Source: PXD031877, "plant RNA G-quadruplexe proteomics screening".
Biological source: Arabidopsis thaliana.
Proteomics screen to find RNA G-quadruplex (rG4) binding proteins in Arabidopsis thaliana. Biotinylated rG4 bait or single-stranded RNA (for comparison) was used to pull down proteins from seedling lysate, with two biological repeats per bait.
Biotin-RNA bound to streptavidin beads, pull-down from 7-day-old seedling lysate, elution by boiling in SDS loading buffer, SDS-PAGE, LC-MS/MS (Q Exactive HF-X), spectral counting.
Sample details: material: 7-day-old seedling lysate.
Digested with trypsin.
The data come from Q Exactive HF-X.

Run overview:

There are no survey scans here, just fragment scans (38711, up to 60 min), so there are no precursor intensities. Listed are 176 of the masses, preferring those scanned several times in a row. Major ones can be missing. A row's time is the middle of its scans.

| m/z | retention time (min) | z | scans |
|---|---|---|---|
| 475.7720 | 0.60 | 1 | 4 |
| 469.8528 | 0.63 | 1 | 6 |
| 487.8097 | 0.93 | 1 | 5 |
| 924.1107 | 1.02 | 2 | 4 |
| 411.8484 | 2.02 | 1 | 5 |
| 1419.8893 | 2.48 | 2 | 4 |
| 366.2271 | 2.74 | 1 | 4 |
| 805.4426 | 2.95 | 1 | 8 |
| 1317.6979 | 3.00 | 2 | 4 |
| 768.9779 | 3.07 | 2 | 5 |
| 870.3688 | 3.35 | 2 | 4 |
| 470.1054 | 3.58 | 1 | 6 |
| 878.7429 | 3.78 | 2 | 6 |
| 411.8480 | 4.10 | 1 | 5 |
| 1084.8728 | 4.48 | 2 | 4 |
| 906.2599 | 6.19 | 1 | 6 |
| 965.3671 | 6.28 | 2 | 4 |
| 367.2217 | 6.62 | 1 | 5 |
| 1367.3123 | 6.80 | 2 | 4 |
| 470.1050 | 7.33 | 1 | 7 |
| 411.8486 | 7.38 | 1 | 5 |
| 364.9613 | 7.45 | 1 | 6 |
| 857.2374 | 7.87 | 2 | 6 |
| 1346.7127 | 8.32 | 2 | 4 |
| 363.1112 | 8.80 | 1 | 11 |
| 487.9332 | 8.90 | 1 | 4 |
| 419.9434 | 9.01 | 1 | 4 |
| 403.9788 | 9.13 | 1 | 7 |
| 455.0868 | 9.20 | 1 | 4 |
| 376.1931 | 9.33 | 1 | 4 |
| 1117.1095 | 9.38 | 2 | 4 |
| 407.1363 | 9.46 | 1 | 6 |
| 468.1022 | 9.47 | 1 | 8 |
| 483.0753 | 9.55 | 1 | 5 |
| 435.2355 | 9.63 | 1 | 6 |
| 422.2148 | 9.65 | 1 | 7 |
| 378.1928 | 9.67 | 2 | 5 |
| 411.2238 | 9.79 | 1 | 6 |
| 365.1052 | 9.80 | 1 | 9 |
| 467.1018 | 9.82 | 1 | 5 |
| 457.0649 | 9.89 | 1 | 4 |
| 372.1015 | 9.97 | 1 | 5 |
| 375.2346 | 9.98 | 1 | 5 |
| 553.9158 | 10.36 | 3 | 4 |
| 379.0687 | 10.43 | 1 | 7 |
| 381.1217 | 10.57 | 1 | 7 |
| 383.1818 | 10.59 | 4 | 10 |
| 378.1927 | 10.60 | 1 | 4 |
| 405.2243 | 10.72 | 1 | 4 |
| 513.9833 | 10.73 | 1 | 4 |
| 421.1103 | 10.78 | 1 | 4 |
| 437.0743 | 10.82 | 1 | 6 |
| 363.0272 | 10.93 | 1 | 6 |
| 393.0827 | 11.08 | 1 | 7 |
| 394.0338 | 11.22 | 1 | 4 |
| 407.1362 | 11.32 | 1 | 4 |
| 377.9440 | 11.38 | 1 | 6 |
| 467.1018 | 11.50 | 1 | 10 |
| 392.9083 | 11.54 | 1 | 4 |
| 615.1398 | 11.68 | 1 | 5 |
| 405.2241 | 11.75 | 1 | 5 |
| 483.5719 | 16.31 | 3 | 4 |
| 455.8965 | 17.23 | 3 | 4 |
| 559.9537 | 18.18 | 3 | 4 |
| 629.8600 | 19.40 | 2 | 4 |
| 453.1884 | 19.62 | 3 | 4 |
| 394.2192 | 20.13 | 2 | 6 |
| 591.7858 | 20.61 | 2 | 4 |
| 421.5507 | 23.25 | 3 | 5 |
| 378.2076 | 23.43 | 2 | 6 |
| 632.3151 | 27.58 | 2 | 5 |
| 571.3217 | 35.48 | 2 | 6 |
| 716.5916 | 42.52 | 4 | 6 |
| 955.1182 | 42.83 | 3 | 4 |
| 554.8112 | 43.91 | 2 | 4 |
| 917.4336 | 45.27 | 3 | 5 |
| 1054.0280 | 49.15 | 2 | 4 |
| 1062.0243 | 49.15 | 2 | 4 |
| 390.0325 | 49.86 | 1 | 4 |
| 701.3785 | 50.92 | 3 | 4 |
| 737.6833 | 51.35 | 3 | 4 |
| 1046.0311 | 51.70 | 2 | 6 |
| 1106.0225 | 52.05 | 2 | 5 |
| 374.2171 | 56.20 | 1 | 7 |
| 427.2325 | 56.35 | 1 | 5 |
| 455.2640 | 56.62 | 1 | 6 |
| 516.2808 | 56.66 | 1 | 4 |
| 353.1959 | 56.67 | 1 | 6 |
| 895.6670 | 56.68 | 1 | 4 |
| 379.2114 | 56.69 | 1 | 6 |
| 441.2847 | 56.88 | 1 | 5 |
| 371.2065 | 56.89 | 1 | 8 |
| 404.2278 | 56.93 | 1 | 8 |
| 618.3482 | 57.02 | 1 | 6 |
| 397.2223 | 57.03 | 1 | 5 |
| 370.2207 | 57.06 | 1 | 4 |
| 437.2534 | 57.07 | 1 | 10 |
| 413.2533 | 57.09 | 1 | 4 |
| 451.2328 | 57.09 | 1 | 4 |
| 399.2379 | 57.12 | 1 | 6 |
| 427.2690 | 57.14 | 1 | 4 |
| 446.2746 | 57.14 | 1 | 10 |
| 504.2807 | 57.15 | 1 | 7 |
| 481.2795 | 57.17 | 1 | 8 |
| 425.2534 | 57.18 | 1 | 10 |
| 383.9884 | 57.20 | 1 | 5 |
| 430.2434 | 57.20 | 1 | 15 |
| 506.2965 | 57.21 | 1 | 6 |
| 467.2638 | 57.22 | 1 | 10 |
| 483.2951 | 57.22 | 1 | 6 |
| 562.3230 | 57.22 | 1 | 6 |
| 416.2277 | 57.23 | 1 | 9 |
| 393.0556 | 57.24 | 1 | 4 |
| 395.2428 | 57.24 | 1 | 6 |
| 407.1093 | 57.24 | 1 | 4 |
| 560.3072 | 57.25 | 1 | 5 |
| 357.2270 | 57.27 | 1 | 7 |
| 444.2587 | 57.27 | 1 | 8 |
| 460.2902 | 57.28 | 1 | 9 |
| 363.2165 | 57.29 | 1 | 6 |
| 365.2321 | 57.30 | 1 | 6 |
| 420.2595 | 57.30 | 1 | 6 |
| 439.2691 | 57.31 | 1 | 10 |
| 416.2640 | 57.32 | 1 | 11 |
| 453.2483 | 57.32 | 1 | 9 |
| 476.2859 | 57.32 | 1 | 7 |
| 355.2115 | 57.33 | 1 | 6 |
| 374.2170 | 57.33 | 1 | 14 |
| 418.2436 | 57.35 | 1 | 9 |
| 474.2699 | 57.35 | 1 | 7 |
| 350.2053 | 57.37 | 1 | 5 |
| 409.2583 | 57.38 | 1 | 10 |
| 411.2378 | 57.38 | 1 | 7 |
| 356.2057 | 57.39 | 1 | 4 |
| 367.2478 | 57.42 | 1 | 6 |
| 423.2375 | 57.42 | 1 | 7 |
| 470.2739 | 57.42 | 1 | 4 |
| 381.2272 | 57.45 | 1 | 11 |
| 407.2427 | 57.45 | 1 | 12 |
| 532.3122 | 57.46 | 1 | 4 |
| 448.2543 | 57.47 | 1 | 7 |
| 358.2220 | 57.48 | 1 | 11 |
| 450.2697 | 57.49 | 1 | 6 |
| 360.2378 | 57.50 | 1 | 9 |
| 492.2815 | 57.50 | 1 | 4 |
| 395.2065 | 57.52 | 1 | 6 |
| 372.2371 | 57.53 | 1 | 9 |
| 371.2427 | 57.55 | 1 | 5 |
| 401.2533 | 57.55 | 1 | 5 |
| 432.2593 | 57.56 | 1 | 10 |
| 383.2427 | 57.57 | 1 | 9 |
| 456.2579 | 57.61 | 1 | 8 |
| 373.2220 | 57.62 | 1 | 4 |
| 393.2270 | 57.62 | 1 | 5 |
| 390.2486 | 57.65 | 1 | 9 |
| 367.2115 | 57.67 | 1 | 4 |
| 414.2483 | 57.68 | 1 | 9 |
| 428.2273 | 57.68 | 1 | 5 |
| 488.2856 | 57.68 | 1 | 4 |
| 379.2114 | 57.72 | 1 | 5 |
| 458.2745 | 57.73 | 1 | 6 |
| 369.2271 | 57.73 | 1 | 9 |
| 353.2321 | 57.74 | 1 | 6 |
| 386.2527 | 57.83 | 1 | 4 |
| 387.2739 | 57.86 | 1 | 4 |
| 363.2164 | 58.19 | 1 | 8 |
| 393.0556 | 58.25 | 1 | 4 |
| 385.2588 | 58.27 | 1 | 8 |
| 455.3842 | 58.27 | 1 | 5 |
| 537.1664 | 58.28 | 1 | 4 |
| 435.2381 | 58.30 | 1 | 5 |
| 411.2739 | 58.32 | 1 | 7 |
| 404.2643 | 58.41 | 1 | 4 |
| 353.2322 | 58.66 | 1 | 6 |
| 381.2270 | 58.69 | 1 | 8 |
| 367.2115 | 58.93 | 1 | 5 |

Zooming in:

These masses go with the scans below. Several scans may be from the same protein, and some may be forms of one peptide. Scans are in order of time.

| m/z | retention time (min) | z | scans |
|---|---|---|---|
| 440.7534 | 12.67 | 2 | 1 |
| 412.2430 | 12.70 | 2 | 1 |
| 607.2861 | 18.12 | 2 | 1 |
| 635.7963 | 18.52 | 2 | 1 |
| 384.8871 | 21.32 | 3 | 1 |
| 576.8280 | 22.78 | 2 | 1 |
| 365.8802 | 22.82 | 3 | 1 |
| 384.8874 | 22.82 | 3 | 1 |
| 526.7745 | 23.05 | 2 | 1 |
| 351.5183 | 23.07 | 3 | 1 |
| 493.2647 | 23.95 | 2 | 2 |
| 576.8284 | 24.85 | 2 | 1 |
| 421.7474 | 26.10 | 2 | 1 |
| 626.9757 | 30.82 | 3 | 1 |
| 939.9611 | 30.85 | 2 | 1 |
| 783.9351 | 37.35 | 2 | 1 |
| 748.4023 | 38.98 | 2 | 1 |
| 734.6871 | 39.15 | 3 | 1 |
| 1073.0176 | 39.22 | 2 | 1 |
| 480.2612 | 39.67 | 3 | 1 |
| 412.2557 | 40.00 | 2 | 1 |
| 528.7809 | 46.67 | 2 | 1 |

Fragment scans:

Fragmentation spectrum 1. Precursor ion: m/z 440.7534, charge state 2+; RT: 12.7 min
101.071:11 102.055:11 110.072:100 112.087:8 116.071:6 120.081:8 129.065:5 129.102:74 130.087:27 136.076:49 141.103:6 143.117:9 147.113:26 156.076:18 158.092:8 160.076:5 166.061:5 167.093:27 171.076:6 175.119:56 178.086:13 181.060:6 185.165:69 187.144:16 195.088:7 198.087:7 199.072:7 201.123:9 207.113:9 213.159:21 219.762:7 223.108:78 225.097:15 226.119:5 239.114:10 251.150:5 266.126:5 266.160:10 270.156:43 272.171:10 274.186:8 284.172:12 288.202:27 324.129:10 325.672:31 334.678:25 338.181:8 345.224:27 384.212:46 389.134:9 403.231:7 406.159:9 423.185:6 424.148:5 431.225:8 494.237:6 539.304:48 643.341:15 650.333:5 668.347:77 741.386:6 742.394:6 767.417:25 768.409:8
Interpreted peaks: 110.072 H immonium | 668.347 y5 | 185.165 a2 | 175.119 y1 | 539.304 y4 | 384.212 y6++ | 270.156 y4++ | 325.672 y5-H2O++ | 345.224 y3 | 767.417 y6 | 334.678 y5++ | 213.159 b2 | 102.055 E immonium | 324.129 internal EH[+57.0215] | 158.092 y1-NH3 | 112.087 R-NH3 immonium | 274.186 y2 | 494.237 internal VEH[+57.0215]A | 650.333 y5-H2O | 266.126 internal H[+57.0215]A
Candidate peptides:
1. IVEH[+57.0215]AVR (moderate)

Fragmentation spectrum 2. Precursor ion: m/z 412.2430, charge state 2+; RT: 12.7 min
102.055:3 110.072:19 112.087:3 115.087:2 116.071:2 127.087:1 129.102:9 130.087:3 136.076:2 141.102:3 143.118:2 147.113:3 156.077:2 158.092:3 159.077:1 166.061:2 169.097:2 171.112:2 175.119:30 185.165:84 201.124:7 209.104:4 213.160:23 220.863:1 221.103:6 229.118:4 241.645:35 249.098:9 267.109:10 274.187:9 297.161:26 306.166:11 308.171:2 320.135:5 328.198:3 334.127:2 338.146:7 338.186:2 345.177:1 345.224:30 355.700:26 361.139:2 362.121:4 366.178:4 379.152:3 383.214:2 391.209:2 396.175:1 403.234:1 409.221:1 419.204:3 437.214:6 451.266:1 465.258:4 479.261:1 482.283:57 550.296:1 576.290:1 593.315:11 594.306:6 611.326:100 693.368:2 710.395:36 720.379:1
Interpreted peaks: 611.326 y5 | 185.165 a2 | 482.283 y4 | 710.395 y6 | 241.645 y4++ | 175.119 y1 | 345.224 y3 | 297.161 y5-H2O++ | 355.700 y6++ | 213.160 b2 | 110.072 H immonium | 306.166 y5++ | 593.315 y5-H2O | 267.109 internal EH | 274.187 y2 | 249.098 internal EH-H2O | 338.146 internal EHA | 201.124 internal VE-CO | 437.214 internal VEHA | 320.135 internal EHA-H2O | 209.104 internal HA | 229.118 internal VE | 465.258 y4-NH3 | 366.178 internal VEH | 158.092 y1-NH3 | 102.055 E immonium | 328.198 y3-NH3 | 112.087 R-NH3 immonium | 693.368 y6-NH3 | 143.118 internal AV-CO | 308.171 internal HAV | 171.112 internal AV | 451.266 a4 | 550.296 b5 | 479.261 b4 | 403.234 precursor-H2O++
Candidate peptides:
1. IVEHAVR (very high)

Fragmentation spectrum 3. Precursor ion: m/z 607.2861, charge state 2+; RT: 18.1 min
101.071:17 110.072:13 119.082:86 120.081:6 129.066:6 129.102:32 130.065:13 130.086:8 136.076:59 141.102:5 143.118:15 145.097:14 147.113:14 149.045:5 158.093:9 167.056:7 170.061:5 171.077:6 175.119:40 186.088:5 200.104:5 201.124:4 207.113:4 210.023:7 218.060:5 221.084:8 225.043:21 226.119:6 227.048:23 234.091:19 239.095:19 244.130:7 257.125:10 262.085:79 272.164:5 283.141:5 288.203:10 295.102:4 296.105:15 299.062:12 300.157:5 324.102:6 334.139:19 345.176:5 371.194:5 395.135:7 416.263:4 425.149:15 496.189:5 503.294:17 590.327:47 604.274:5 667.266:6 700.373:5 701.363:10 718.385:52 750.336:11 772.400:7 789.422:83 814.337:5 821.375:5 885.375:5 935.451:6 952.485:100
Interpreted peaks: 952.485 y8 | 789.422 y7 | 262.085 b2 | 136.076 Y immonium | 718.385 y6 | 590.327 y5 | 175.119 y1 | 234.091 a2 | 101.071 Q immonium | 503.294 y4 | 425.149 b3 | 296.105 internal C[+57.0215]Y-CO | 288.203 y2 | 701.363 y6-NH3 | 158.093 y1-NH3 | 395.135 internal C[+57.0215]YA | 772.400 y7-NH3 | 324.102 internal C[+57.0215]Y | 935.451 y8-NH3 | 200.104 internal AQ | 700.373 y6-H2O | 496.189 b4 | 416.263 y3
Candidate peptides:
1. TC[+57.0215]YAQSSQIR (very high)

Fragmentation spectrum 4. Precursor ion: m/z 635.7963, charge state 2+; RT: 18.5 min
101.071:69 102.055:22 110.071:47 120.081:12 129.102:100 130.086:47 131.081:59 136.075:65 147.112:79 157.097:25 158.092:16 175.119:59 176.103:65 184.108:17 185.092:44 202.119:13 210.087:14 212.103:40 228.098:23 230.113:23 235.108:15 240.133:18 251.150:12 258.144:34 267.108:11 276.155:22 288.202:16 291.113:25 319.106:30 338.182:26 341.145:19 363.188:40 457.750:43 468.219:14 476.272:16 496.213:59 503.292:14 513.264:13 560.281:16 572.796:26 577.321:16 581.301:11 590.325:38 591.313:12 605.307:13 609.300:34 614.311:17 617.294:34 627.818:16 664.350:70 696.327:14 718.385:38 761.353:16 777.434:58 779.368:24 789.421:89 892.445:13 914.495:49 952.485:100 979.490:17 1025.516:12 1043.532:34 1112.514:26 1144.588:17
Relative to scan 3, the neutral mass is about 57.02 Da heavier. Shared peaks include scan 3's y1, y2, y4, y5, y6, y7 and y8. Shifted by that mass: scan 3's b2 to 319.106.
Interpreted peaks: 952.485 y8 | 789.421 y7 | 101.071 Q immonium | 136.075 Y immonium | 131.081 a1 | 175.119 y1 | 590.325 y5 | 718.385 y6 | 319.106 b2 | 1112.514 y9 | 291.113 a2 | 288.202 y2 | 158.092 y1-NH3 | 503.292 y4
Candidate peptides:
1. [+57.0215]-TC[+57.0215]YAQSSQIR (moderate)

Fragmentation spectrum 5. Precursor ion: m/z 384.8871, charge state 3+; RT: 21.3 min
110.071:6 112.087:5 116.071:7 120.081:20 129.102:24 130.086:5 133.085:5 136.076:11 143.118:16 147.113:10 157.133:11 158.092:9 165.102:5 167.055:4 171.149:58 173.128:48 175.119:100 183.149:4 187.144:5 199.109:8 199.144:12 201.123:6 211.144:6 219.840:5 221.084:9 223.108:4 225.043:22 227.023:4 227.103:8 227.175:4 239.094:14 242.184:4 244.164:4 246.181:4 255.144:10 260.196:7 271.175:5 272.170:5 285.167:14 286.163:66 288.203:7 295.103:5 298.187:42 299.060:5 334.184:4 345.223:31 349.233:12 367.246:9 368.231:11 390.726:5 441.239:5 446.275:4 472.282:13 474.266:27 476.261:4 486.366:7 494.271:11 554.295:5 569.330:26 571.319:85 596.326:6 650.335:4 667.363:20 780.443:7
Interpreted peaks: 175.119 y1 | 667.363 y5 | 157.133 a2 | 158.092 y1-NH3 | 288.203 y2 | 780.443 y6 | 110.071 H immonium | 596.326 y4 | 112.087 R-NH3 immonium | 390.726 y6++ | 271.175 y2-NH3 | 334.184 y5++ | 244.164 a3 | 650.335 y5-NH3
Candidate peptides:
1. LASTIANH[+57.0215]IR (moderate)

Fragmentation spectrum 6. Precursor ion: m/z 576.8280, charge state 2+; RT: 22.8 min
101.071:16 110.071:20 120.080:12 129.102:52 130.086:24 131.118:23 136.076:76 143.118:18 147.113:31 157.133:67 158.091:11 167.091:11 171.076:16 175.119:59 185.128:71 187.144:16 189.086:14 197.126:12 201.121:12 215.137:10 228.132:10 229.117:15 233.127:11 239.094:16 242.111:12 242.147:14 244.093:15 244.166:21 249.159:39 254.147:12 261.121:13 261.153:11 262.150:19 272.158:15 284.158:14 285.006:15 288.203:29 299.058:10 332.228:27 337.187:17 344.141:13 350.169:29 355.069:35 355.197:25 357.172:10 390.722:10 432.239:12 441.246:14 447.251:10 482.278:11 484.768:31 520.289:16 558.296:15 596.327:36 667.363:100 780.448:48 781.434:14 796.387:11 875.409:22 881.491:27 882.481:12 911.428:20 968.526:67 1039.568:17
Interpreted peaks: 667.363 y5 | 185.128 b2 | 157.133 a2 | 968.526 y8 | 175.119 y1 | 780.448 y6 | 596.327 y4 | 484.768 y8++ | 288.203 y2 | 881.491 y7 | 355.197 b4-H2O | 244.166 a3 | 110.071 H immonium | 1039.568 y9 | 171.076 internal ST-H2O | 520.289 y9++ | 272.158 b3 | 441.246 y7++ | 189.086 internal ST | 432.239 y7-H2O++ | 254.147 b3-H2O | 158.091 y1-NH3 | 482.278 y3 | 390.722 y6++
Candidate peptides:
1. LASTIANH[+57.0215]IR (high)

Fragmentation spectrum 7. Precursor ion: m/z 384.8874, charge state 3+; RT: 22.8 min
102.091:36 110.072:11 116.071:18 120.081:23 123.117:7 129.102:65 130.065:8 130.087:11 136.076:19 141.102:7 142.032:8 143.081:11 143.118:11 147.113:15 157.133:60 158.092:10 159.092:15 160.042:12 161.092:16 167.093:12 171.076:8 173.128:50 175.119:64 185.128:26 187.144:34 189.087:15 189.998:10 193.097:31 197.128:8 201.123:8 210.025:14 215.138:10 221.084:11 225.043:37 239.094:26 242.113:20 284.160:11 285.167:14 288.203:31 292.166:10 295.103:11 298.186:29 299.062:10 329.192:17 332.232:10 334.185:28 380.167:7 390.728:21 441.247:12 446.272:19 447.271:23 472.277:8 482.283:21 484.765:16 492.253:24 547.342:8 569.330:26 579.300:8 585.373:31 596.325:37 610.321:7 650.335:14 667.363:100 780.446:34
The same neutral mass as scan 6, in a different charge state and at about the same time. Shared peaks include scan 6's y2, y3, y4, y5, y6, y6++, y7++ and y8++.
Interpreted peaks: 667.363 y5 | 175.119 y1 | 157.133 a2 | 596.325 y4 | 780.446 y6 | 288.203 y2 | 334.185 y5++ | 185.128 b2 | 390.728 y6++ | 482.283 y3 | 484.765 y8++ | 650.335 y5-NH3 | 441.247 y7++ | 110.072 H immonium | 158.092 y1-NH3 | 579.300 y4-NH3 | 380.167 internal ANH[+57.0215]
Candidate peptides:
1. LASTIANH[+57.0215]IR (high)

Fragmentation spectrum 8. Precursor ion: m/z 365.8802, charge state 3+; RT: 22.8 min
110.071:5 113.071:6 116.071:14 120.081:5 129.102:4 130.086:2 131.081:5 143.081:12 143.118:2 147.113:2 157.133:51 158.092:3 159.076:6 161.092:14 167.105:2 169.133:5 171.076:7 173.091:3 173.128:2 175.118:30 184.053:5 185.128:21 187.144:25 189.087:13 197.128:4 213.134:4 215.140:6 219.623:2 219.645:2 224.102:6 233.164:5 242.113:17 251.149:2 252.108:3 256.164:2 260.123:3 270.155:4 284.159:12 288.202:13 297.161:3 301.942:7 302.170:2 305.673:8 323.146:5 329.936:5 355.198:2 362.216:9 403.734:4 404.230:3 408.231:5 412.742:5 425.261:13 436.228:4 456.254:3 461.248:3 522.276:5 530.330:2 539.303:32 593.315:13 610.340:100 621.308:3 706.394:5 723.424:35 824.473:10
Compared with scan 7, the neutral mass is about 57.02 Da lighter. Recurring here: that scan's b2, y1 and y2. Shifted by that mass, divided by the ion's charge: that scan's y3 to 425.261, y4 to 539.303, y5 to 610.340, y5++ to 305.673, y6 to 723.424.
Interpreted peaks: 610.340 y5 | 157.133 a2 | 723.424 y6 | 539.303 y4 | 175.118 y1 | 187.144 internal TI-CO | 185.128 b2 | 242.113 internal AST-H2O | 161.092 internal ST-CO | 288.202 y2 | 425.261 y3 | 189.087 internal ST | 593.315 y5-NH3 | 284.159 internal STI-H2O | 824.473 y7 | 362.216 y6++ | 305.673 y5++ | 171.076 internal ST-H2O | 159.076 internal AS | 215.140 internal TI | 706.394 y6-NH3 | 323.146 internal ANH | 131.081 internal AS-CO | 408.231 y3-NH3 | 110.071 H immonium | 412.742 y7++ | 522.276 y4-NH3 | 436.228 internal IANH | 197.128 internal TI-H2O | 403.734 y7-H2O++ | 270.155 y4++ | 213.134 y3++ | 456.254 y8++ | 404.230 y7-NH3++ | 260.123 internal AST | 158.092 y1-NH3 | 252.108 internal NH | 297.161 y5-NH3++ | 251.149 internal HI | 302.170 internal STI | 355.198 b4-H2O
Candidate peptides:
1. LASTIANHIR (very high)

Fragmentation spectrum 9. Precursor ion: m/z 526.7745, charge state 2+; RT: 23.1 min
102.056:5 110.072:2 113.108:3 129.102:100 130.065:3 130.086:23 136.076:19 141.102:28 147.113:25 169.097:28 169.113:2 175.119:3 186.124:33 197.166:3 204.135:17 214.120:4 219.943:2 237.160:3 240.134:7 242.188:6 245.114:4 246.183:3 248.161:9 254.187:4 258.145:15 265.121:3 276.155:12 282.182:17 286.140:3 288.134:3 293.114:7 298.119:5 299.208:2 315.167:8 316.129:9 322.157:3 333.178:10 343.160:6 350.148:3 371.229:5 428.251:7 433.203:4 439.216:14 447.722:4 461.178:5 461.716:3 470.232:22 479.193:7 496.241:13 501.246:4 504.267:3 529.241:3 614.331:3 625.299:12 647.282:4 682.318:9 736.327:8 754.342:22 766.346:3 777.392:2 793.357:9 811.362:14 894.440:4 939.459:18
Interpreted peaks: 129.102 y1-H2O | 147.113 y1 | 130.086 y1-NH3 | 754.342 y5 | 470.232 y6++ | 136.076 Y immonium | 939.459 y6 | 282.182 b2-NH3 | 258.145 y2-H2O | 439.216 y3 | 625.299 y4 | 276.155 y2 | 736.327 y5-H2O | 479.193 internal EWY | 428.251 b3 | 102.056 E immonium | 501.246 internal K[+57.0215]EW | 614.331 b4 | 461.716 y6-NH3++ | 299.208 b2 | 777.392 b5
Candidate peptides:
1. IK[+57.0215]EWYEK (low)
2. IKE[+57.0215]WYEK (very low)

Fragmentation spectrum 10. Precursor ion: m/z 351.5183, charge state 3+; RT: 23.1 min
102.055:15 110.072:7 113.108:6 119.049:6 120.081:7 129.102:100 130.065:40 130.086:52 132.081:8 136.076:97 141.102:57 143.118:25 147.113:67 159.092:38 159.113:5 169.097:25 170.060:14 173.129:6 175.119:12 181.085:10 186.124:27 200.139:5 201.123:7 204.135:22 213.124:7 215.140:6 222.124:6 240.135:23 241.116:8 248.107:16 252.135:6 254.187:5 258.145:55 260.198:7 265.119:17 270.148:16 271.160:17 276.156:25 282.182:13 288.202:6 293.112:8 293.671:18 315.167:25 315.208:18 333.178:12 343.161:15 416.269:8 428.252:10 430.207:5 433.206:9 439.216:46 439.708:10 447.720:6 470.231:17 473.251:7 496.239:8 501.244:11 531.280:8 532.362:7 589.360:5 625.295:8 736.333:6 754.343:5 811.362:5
Interpreted peaks: 129.102 y1-H2O | 136.076 Y immonium | 147.113 y1 | 141.102 b2-H2O++ | 258.145 y2-H2O | 130.086 y1-NH3 | 439.216 y3 | 159.092 W immonium | 276.156 y2 | 315.167 internal K[+57.0215]E | 470.231 y6++ | 265.119 internal YE-CO | 102.055 E immonium | 282.182 b2-NH3 | 501.244 internal K[+57.0215]EW | 428.252 b3 | 625.295 y4 | 293.112 internal YE | 736.333 y5-H2O | 754.343 y5
Candidate peptides:
1. IK[+57.0215]EWYEK (low)
2. [+57.0215]-IKEWYEK (very low)

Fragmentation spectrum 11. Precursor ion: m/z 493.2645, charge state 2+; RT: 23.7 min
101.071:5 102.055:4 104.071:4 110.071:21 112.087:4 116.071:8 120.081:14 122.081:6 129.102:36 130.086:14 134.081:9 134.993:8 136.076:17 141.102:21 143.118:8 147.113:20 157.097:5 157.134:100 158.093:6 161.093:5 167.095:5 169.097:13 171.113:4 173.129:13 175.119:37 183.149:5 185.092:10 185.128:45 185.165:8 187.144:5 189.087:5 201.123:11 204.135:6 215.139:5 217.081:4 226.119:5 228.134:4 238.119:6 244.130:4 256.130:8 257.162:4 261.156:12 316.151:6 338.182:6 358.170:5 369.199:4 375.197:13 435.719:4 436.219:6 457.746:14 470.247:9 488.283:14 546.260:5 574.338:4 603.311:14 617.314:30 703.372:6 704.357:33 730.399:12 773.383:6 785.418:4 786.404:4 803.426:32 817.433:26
Interpreted peaks: 175.119 y1 | 617.314 y4 | 817.433 y6 | 110.071 H immonium | 141.102 a2 | 120.081 F immonium | 457.746 y7++ | 169.097 b2 | 730.399 y5 | 470.247 y3 | 256.130 b3 | 158.093 y1-NH3 | 238.119 b3-H2O | 228.134 a3 | 369.199 y2 | 112.087 R-NH3 immonium
Candidate peptides:
1. APSIFTH[+57.0215]R (high)

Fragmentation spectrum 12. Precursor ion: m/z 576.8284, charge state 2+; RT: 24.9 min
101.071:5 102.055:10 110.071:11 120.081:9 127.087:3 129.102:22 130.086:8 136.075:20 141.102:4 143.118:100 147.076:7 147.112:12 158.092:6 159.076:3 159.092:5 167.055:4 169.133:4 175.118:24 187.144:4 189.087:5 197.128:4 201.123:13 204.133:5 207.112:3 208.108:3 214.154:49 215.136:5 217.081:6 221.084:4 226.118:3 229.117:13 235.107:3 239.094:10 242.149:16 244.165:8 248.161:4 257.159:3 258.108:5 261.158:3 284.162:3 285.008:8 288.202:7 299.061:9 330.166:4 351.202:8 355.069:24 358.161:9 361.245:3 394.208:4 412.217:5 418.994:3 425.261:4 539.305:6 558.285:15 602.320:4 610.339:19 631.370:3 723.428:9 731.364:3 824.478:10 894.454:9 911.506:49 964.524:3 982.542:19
Against scan 8, this peptide measures about 57.02 Da heavier. Shared peaks include scan 8's y1, y2, y3, y4, y5, y6 and y7. Shifted by that mass: that scan's b2 to 242.149.
Interpreted peaks: 143.118 a1 | 911.506 y8 | 214.154 a2 | 175.118 y1 | 982.542 y9 | 610.339 y5 | 242.149 b2 | 110.071 H immonium | 824.478 y7 | 723.428 y6 | 288.202 y2 | 539.305 y4 | 158.092 y1-NH3 | 215.136 internal TI | 189.087 internal ST | 412.217 b4-H2O | 197.128 internal TI-H2O | 187.144 internal TI-CO | 425.261 y3 | 159.076 internal AS | 964.524 y9-H2O
Candidate peptides:
1. [+57.0215]-LASTIANHIR (high)

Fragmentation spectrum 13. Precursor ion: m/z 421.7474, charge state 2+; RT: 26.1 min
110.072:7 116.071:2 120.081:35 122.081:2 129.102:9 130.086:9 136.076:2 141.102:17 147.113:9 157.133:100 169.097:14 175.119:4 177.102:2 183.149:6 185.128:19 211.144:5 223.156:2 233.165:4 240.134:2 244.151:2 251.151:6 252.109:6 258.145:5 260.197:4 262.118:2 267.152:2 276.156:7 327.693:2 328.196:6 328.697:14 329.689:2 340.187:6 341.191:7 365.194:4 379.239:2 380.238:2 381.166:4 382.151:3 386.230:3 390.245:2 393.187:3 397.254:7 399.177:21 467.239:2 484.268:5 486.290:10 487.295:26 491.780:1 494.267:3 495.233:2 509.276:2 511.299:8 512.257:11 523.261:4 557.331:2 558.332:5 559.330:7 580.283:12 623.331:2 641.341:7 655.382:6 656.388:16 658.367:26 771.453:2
Interpreted peaks: 157.133 a2 | 120.081 F immonium | 658.367 y5 | 399.177 internal FNH | 185.128 b2 | 147.113 y1 | 129.102 y1-H2O | 130.086 y1-NH3 | 511.299 y4 | 641.341 y5-NH3 | 110.072 H immonium | 397.254 y3 | 251.151 internal HL | 252.109 internal NH | 365.194 internal NHL | 260.197 y2 | 386.230 y6++ | 223.156 internal HL-CO | 771.453 y6 | 329.689 y5++ | 262.118 internal FN
Candidate peptides:
1. ALFNHLK (high)

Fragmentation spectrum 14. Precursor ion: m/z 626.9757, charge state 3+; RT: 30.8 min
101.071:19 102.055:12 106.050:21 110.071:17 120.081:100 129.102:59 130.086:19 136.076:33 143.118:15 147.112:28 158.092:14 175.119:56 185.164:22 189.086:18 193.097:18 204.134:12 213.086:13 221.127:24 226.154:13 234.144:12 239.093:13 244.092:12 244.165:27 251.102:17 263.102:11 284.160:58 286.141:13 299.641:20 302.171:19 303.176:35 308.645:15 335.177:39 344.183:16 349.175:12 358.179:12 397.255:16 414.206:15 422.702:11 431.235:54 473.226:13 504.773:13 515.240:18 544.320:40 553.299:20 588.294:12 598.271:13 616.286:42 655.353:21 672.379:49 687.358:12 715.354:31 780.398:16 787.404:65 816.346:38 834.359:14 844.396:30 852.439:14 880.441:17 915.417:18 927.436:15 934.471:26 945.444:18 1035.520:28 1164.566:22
Interpreted peaks: 120.081 F immonium | 787.404 y6 | 175.119 y1 | 431.235 y3 | 672.379 y5 | 616.286 b6 | 544.320 y4 | 303.176 y2 | 715.354 b7 | 844.396 b8 | 1035.520 y8 | 934.471 y7 | 1164.566 y9 | 655.353 y5-NH3 | 299.641 b6-H2O++ | 101.071 Q immonium | 515.240 b5 | 945.444 b9 | 780.398 b8-CH4SO | 927.436 b9-H2O | 308.645 b6++ | 414.206 y3-NH3 | 158.092 y1-NH3 | 598.271 b6-H2O | 473.226 b9++ | 687.358 a7 | 102.055 E immonium | 588.294 a6 | 349.175 b7-H2O++ | 358.179 b7++ | 244.092 internal DQ | 263.102 internal FD | 422.702 b8++
Candidate peptides:
1. RPGGM[+15.9949]TVETFDQLQQR (moderate)
2. RP[+15.9949]GGMTVETFDQLQQR (very low)

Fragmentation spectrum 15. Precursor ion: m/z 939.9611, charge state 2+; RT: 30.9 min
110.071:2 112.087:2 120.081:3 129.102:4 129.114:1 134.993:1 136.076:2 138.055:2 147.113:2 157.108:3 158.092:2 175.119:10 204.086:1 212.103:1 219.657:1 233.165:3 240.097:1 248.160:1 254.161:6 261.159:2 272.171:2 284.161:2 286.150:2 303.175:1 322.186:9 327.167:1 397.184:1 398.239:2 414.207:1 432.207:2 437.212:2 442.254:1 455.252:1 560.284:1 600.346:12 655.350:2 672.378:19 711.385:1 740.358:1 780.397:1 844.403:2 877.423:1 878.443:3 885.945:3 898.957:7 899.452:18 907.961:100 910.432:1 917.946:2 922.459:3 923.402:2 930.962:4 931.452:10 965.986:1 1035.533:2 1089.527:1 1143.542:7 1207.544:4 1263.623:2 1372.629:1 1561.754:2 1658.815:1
Interpreted peaks: 907.961 precursor-CH4SO++ | 672.378 y5 | 931.452 precursor-NH3++ | 175.119 y1 | 1143.542 b11-CH4SO | 254.161 b2 | 930.962 precursor-H2O++ | 1207.544 b11 | 157.108 y1-H2O | 120.081 F immonium | 112.087 R-NH3 immonium | 286.150 y2-NH3 | 1035.533 y8 | 158.092 y1-NH3 | 1263.623 y10 | 655.350 y5-NH3 | 1561.754 y14-CH4SO | 844.403 b8 | 212.103 internal PGG | 780.397 b8-CH4SO | 129.114 a1 | 414.207 y3-NH3 | 303.175 y2 | 1658.815 y15-CH4SO
Candidate peptides:
1. RPGGM[+15.9949]TVETFDQLQQR (high)

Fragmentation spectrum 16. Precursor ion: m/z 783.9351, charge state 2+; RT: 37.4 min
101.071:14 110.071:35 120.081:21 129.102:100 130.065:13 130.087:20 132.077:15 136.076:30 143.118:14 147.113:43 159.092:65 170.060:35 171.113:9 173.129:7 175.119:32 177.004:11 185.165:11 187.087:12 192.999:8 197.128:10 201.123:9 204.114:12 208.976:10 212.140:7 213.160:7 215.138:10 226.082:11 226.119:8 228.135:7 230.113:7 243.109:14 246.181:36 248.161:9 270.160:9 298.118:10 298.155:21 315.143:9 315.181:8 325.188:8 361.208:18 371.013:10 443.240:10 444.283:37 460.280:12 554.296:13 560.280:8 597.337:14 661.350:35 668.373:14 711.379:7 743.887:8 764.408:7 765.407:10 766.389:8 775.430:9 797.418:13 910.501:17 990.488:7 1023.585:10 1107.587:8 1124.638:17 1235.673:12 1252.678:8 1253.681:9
Interpreted peaks: 129.102 y1-H2O | 159.092 W immonium | 147.113 y1 | 246.181 y2 | 110.071 H immonium | 661.350 b11++ | 298.155 b2-NH3 | 130.087 y1-NH3 | 361.208 y3 | 1124.638 y10 | 910.501 y8 | 101.071 Q immonium | 668.373 y6 | 597.337 y5 | 797.418 y7 | 554.296 b9++ | 460.280 y4 | 1235.673 y11-NH3 | 443.240 b3 | 1023.585 y9 | 197.128 internal TL-H2O | 215.138 internal TL | 315.143 internal WQ | 775.430 precursor-NH3++ | 1253.681 y11 iso1 | 1252.678 y11 | 315.181 b2 | 1107.587 b9 | 230.113 internal QT | 711.379 y12-NH3++
Candidate peptides:
1. KWQTLIEAHVDVK (high)

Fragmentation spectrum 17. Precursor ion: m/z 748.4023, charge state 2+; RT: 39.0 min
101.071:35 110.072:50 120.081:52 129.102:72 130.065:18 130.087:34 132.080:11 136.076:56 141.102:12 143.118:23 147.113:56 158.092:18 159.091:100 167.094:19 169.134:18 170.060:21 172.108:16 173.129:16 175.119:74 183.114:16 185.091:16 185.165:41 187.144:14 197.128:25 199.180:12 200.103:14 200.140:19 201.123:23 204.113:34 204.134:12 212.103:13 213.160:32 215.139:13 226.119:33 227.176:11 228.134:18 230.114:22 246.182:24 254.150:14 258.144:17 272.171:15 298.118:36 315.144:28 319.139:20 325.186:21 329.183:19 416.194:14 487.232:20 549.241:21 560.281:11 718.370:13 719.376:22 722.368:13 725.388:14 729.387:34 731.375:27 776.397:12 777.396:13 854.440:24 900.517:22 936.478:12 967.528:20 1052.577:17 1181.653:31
Interpreted peaks: 159.091 W immonium | 129.102 y1-H2O | 147.113 y1 | 110.072 H immonium | 298.118 b2-NH3 | 101.071 Q immonium | 130.087 y1-NH3 | 1181.653 y10 | 315.144 b2 | 854.440 y7 | 246.182 y2 | 967.528 y8 | 725.388 y6 | 416.194 b3
Candidate peptides:
1. WQTLIEAH[+57.0215]VDVK (low)
2. WQTLIEAHVD[+57.0215]VK (very low)

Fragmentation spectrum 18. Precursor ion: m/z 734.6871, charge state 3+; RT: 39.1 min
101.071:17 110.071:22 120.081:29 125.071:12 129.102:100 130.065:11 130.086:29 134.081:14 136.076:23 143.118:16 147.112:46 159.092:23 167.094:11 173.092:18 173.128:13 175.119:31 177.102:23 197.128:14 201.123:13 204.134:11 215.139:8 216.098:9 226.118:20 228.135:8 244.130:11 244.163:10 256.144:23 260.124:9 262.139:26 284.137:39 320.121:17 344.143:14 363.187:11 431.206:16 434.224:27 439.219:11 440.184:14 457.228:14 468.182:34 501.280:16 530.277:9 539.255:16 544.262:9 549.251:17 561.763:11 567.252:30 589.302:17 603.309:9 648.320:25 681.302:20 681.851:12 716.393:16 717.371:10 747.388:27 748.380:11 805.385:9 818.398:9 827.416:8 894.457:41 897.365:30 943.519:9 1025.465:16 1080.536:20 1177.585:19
Interpreted peaks: 129.102 y1-H2O | 147.112 y1 | 894.457 y8 | 284.137 internal PW | 468.182 b4 | 567.252 b5 | 897.365 b8 | 130.086 y1-NH3 | 120.081 F immonium | 434.224 y4 | 747.388 y7 | 262.139 y2 | 648.320 y6 | 256.144 internal PW-CO | 159.092 W immonium | 110.071 H immonium | 1080.536 y9 | 1177.585 y10 | 173.092 y3-H2O++ | 549.251 y5 | 101.071 a1 | 589.302 y10++ | 431.206 internal PWF | 1025.465 b9 | 539.255 a5 | 440.184 b8-H2O++ | 244.130 y2-H2O | 439.219 y8-NH3++ | 561.763 b10++ | 363.187 y3 | 530.277 internal PWFV | 818.398 y14++ | 216.098 b2
Candidate peptides:
1. [+57.0215]-ASDHVNTDKPWFVVDATDK (moderate)

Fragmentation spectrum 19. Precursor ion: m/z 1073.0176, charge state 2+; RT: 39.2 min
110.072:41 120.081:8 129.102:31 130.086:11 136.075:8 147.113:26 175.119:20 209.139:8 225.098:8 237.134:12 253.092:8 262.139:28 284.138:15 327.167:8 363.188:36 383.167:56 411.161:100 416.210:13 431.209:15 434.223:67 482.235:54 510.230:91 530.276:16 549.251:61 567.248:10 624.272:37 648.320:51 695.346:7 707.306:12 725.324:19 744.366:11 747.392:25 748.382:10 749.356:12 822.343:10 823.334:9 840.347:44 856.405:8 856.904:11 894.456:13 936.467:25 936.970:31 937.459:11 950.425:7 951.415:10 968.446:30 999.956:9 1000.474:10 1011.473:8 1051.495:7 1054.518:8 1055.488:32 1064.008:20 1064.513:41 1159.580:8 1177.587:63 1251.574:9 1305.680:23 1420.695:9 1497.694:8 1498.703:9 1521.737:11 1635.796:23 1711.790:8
Interpreted peaks: 411.161 b4 | 510.230 b5 | 434.223 y4 | 1177.587 y10 | 549.251 y5 | 383.167 a4 | 482.235 a5 | 648.320 y6 | 840.347 b8 | 1064.513 precursor-H2O++ iso1 | 110.072 H immonium | 624.272 b6 | 363.188 y3 | 936.970 y16++ iso1 | 129.102 y1-H2O | 968.446 b9 | 262.139 y2 | 147.113 y1 | 747.392 y7 | 936.467 y16++ | 1635.796 y14 | 1305.680 y11 | 1064.008 precursor-H2O++ | 725.324 b7 | 530.276 internal PWFV | 431.209 internal PWF | 284.138 internal PW | 894.456 y8 | 416.210 y4-H2O | 707.306 b7-H2O | 749.356 b13++ | 237.134 internal HV | 856.904 b15++ iso1 | 130.086 y1-NH3 | 744.366 internal PWFVVD | 951.415 b9-NH3 | 822.343 b8-H2O | 1420.695 y12 | 999.956 b18++ | 1251.574 b11 | 253.092 internal DH | 209.139 internal HV-CO | 856.405 b15++ | 120.081 F immonium | 225.098 internal DH-CO | 1159.580 y10-H2O | 1711.790 b15 | 950.425 b9-H2O
Candidate peptides:
1. ASDHVNTDKPWFVVDATDK (very high)

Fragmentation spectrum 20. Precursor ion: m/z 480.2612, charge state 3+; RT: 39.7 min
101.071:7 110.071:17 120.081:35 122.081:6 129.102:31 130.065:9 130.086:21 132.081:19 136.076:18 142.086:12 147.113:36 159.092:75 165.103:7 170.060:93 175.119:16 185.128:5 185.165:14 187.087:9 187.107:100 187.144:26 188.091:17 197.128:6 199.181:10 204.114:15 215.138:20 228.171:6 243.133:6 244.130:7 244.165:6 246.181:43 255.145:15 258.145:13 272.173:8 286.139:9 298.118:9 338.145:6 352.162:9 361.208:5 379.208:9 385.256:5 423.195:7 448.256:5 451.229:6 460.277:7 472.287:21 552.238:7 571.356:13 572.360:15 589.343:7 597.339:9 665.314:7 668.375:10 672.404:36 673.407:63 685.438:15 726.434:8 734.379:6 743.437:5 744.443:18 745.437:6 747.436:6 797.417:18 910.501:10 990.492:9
Relative to scan 16, this peptide measures about 128.09 Da lighter. Shared peaks include scan 16's y1, y2, y3, y4, y5, y6, y7 and y8.
Interpreted peaks: 159.092 W immonium | 246.181 y2 | 147.113 y1 | 129.102 y1-H2O | 130.086 y1-NH3 | 797.417 y7 | 110.071 H immonium | 910.501 y8 | 668.375 y6 | 352.162 internal HVD | 298.118 b2-NH3 | 597.339 y5 | 101.071 Q immonium | 460.277 y4 | 228.171 y2-H2O | 451.229 internal IEAH | 338.145 internal EAH | 361.208 y3
Candidate peptides:
1. WQTLIEAHVDVK (very high)

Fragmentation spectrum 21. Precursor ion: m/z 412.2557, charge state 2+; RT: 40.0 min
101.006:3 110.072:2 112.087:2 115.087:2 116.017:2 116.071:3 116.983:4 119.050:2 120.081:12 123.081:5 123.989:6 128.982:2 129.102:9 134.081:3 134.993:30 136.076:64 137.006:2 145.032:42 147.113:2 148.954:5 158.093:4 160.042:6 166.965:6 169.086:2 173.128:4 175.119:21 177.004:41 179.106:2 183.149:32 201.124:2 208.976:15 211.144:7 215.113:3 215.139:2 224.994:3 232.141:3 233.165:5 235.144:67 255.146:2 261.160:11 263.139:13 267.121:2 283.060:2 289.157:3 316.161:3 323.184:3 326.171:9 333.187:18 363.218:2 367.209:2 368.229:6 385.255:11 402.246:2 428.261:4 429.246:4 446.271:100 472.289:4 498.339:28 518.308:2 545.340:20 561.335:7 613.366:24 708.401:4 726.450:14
Interpreted peaks: 183.149 a2 | 498.339 y4 | 613.366 y5 | 175.119 y1 | 726.450 y6 | 385.255 y3 | 326.171 b3 | 211.144 b2 | 368.229 y3-NH3 | 158.093 y1-NH3 | 112.087 R-NH3 immonium
Candidate peptides:
1. PLDLPIR (high)

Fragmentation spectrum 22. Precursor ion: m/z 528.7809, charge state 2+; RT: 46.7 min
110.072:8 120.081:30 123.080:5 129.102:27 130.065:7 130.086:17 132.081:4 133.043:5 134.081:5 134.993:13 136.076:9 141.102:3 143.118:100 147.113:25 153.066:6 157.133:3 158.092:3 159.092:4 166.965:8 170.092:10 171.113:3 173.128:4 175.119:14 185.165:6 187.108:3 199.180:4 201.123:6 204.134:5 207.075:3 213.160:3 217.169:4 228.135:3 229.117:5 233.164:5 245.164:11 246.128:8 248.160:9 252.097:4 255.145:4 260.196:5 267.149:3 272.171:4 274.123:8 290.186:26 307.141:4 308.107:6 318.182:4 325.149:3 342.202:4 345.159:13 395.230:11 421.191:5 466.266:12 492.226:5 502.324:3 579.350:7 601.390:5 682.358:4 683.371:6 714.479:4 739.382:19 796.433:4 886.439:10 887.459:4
Interpreted peaks: 143.118 a1 | 120.081 F immonium | 129.102 y1-H2O | 290.186 a2 | 147.113 y1 | 739.382 y6 | 130.086 y1-NH3 | 345.159 internal C[+57.0215]IA | 466.266 y4 | 395.230 y3 | 248.160 y2 | 246.128 internal C[+57.0215]I-CO | 274.123 internal C[+57.0215]I | 579.350 y5 | 308.107 internal FC[+57.0215] | 421.191 internal FC[+57.0215]I | 133.043 C(cam) immonium | 492.226 internal FC[+57.0215]IA | 318.182 b2 | 171.113 b1
Candidate peptides:
1. [+57.0215]-LFC[+57.0215]IAFTK (high)

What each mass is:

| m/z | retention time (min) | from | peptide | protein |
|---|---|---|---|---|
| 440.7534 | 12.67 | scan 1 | IVEH[+57.0215]AVR (uncertain) | RPL13, if the peptide is right |
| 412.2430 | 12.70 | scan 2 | IVEHAVR | RPL13 |
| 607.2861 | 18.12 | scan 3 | TC[+57.0215]YAQSSQIR | RPS3AA (or a close relative) |
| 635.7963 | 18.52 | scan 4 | [+57.0215]-TC[+57.0215]YAQSSQIR (uncertain) | RPS3AA (or a close relative), if the peptide is right |
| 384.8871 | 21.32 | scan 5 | LASTIANH[+57.0215]IR (uncertain) | RPL13, if the peptide is right |
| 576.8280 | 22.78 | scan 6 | LASTIANH[+57.0215]IR | RPL13 |
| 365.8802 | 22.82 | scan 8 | LASTIANHIR | RPL13 |
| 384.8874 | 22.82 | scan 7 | LASTIANH[+57.0215]IR | RPL13 |
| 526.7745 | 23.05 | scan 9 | IK[+57.0215]EWYEK (uncertain) | - |
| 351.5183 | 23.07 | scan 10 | IK[+57.0215]EWYEK (only a guess) | - |
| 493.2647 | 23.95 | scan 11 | APSIFTH[+57.0215]R | RPS3AA |
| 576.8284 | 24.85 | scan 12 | [+57.0215]-LASTIANHIR | RPL13 |
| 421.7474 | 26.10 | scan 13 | ALFNHLK | RPL13 |
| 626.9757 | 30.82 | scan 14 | RPGGM[+15.9949]TVETFDQLQQR (site uncertain) | RPL13 |
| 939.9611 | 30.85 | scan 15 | RPGGM[+15.9949]TVETFDQLQQR | RPL13 |
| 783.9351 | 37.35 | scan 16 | KWQTLIEAHVDVK | RPS3AA (or a close relative) |
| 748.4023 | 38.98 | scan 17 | WQTLIEAH[+57.0215]VDVK (uncertain) | RPS3AA (or a close relative), if the peptide is right |
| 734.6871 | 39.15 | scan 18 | [+57.0215]-ASDHVNTDKPWFVVDATDK (uncertain) | RPL13, if the peptide is right |
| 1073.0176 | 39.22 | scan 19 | ASDHVNTDKPWFVVDATDK | RPL13 |
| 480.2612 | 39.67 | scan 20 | WQTLIEAHVDVK | RPS3AA (or a close relative) |
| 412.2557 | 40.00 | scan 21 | PLDLPIR | RPL13 |
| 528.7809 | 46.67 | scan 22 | [+57.0215]-LFC[+57.0215]IAFTK | RPS3AA |

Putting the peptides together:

- Scans 2, 6, 7, 8, 12, 13, 14, 15, 19 and 21: 6 peptides of Large ribosomal subunit protein uL13c (RPL13, Q9SYL9). These scans cover residues 95-113, 118-127, 170-185, 190-196, 207-213 and 227-233 of its 241 residues. Scans 1, 5 and 18 may belong here too.
- Scans 3, 11, 16, 20 and 22: 5 peptides of Small ribosomal subunit protein eS1z (RPS3AA, Q9CAV0). These scans cover residues 34-41, 116-128, 137-144 and 153-162 of its 262 residues. 3 of the peptides could also come from a close relative. Scans 4 and 17 may belong here too.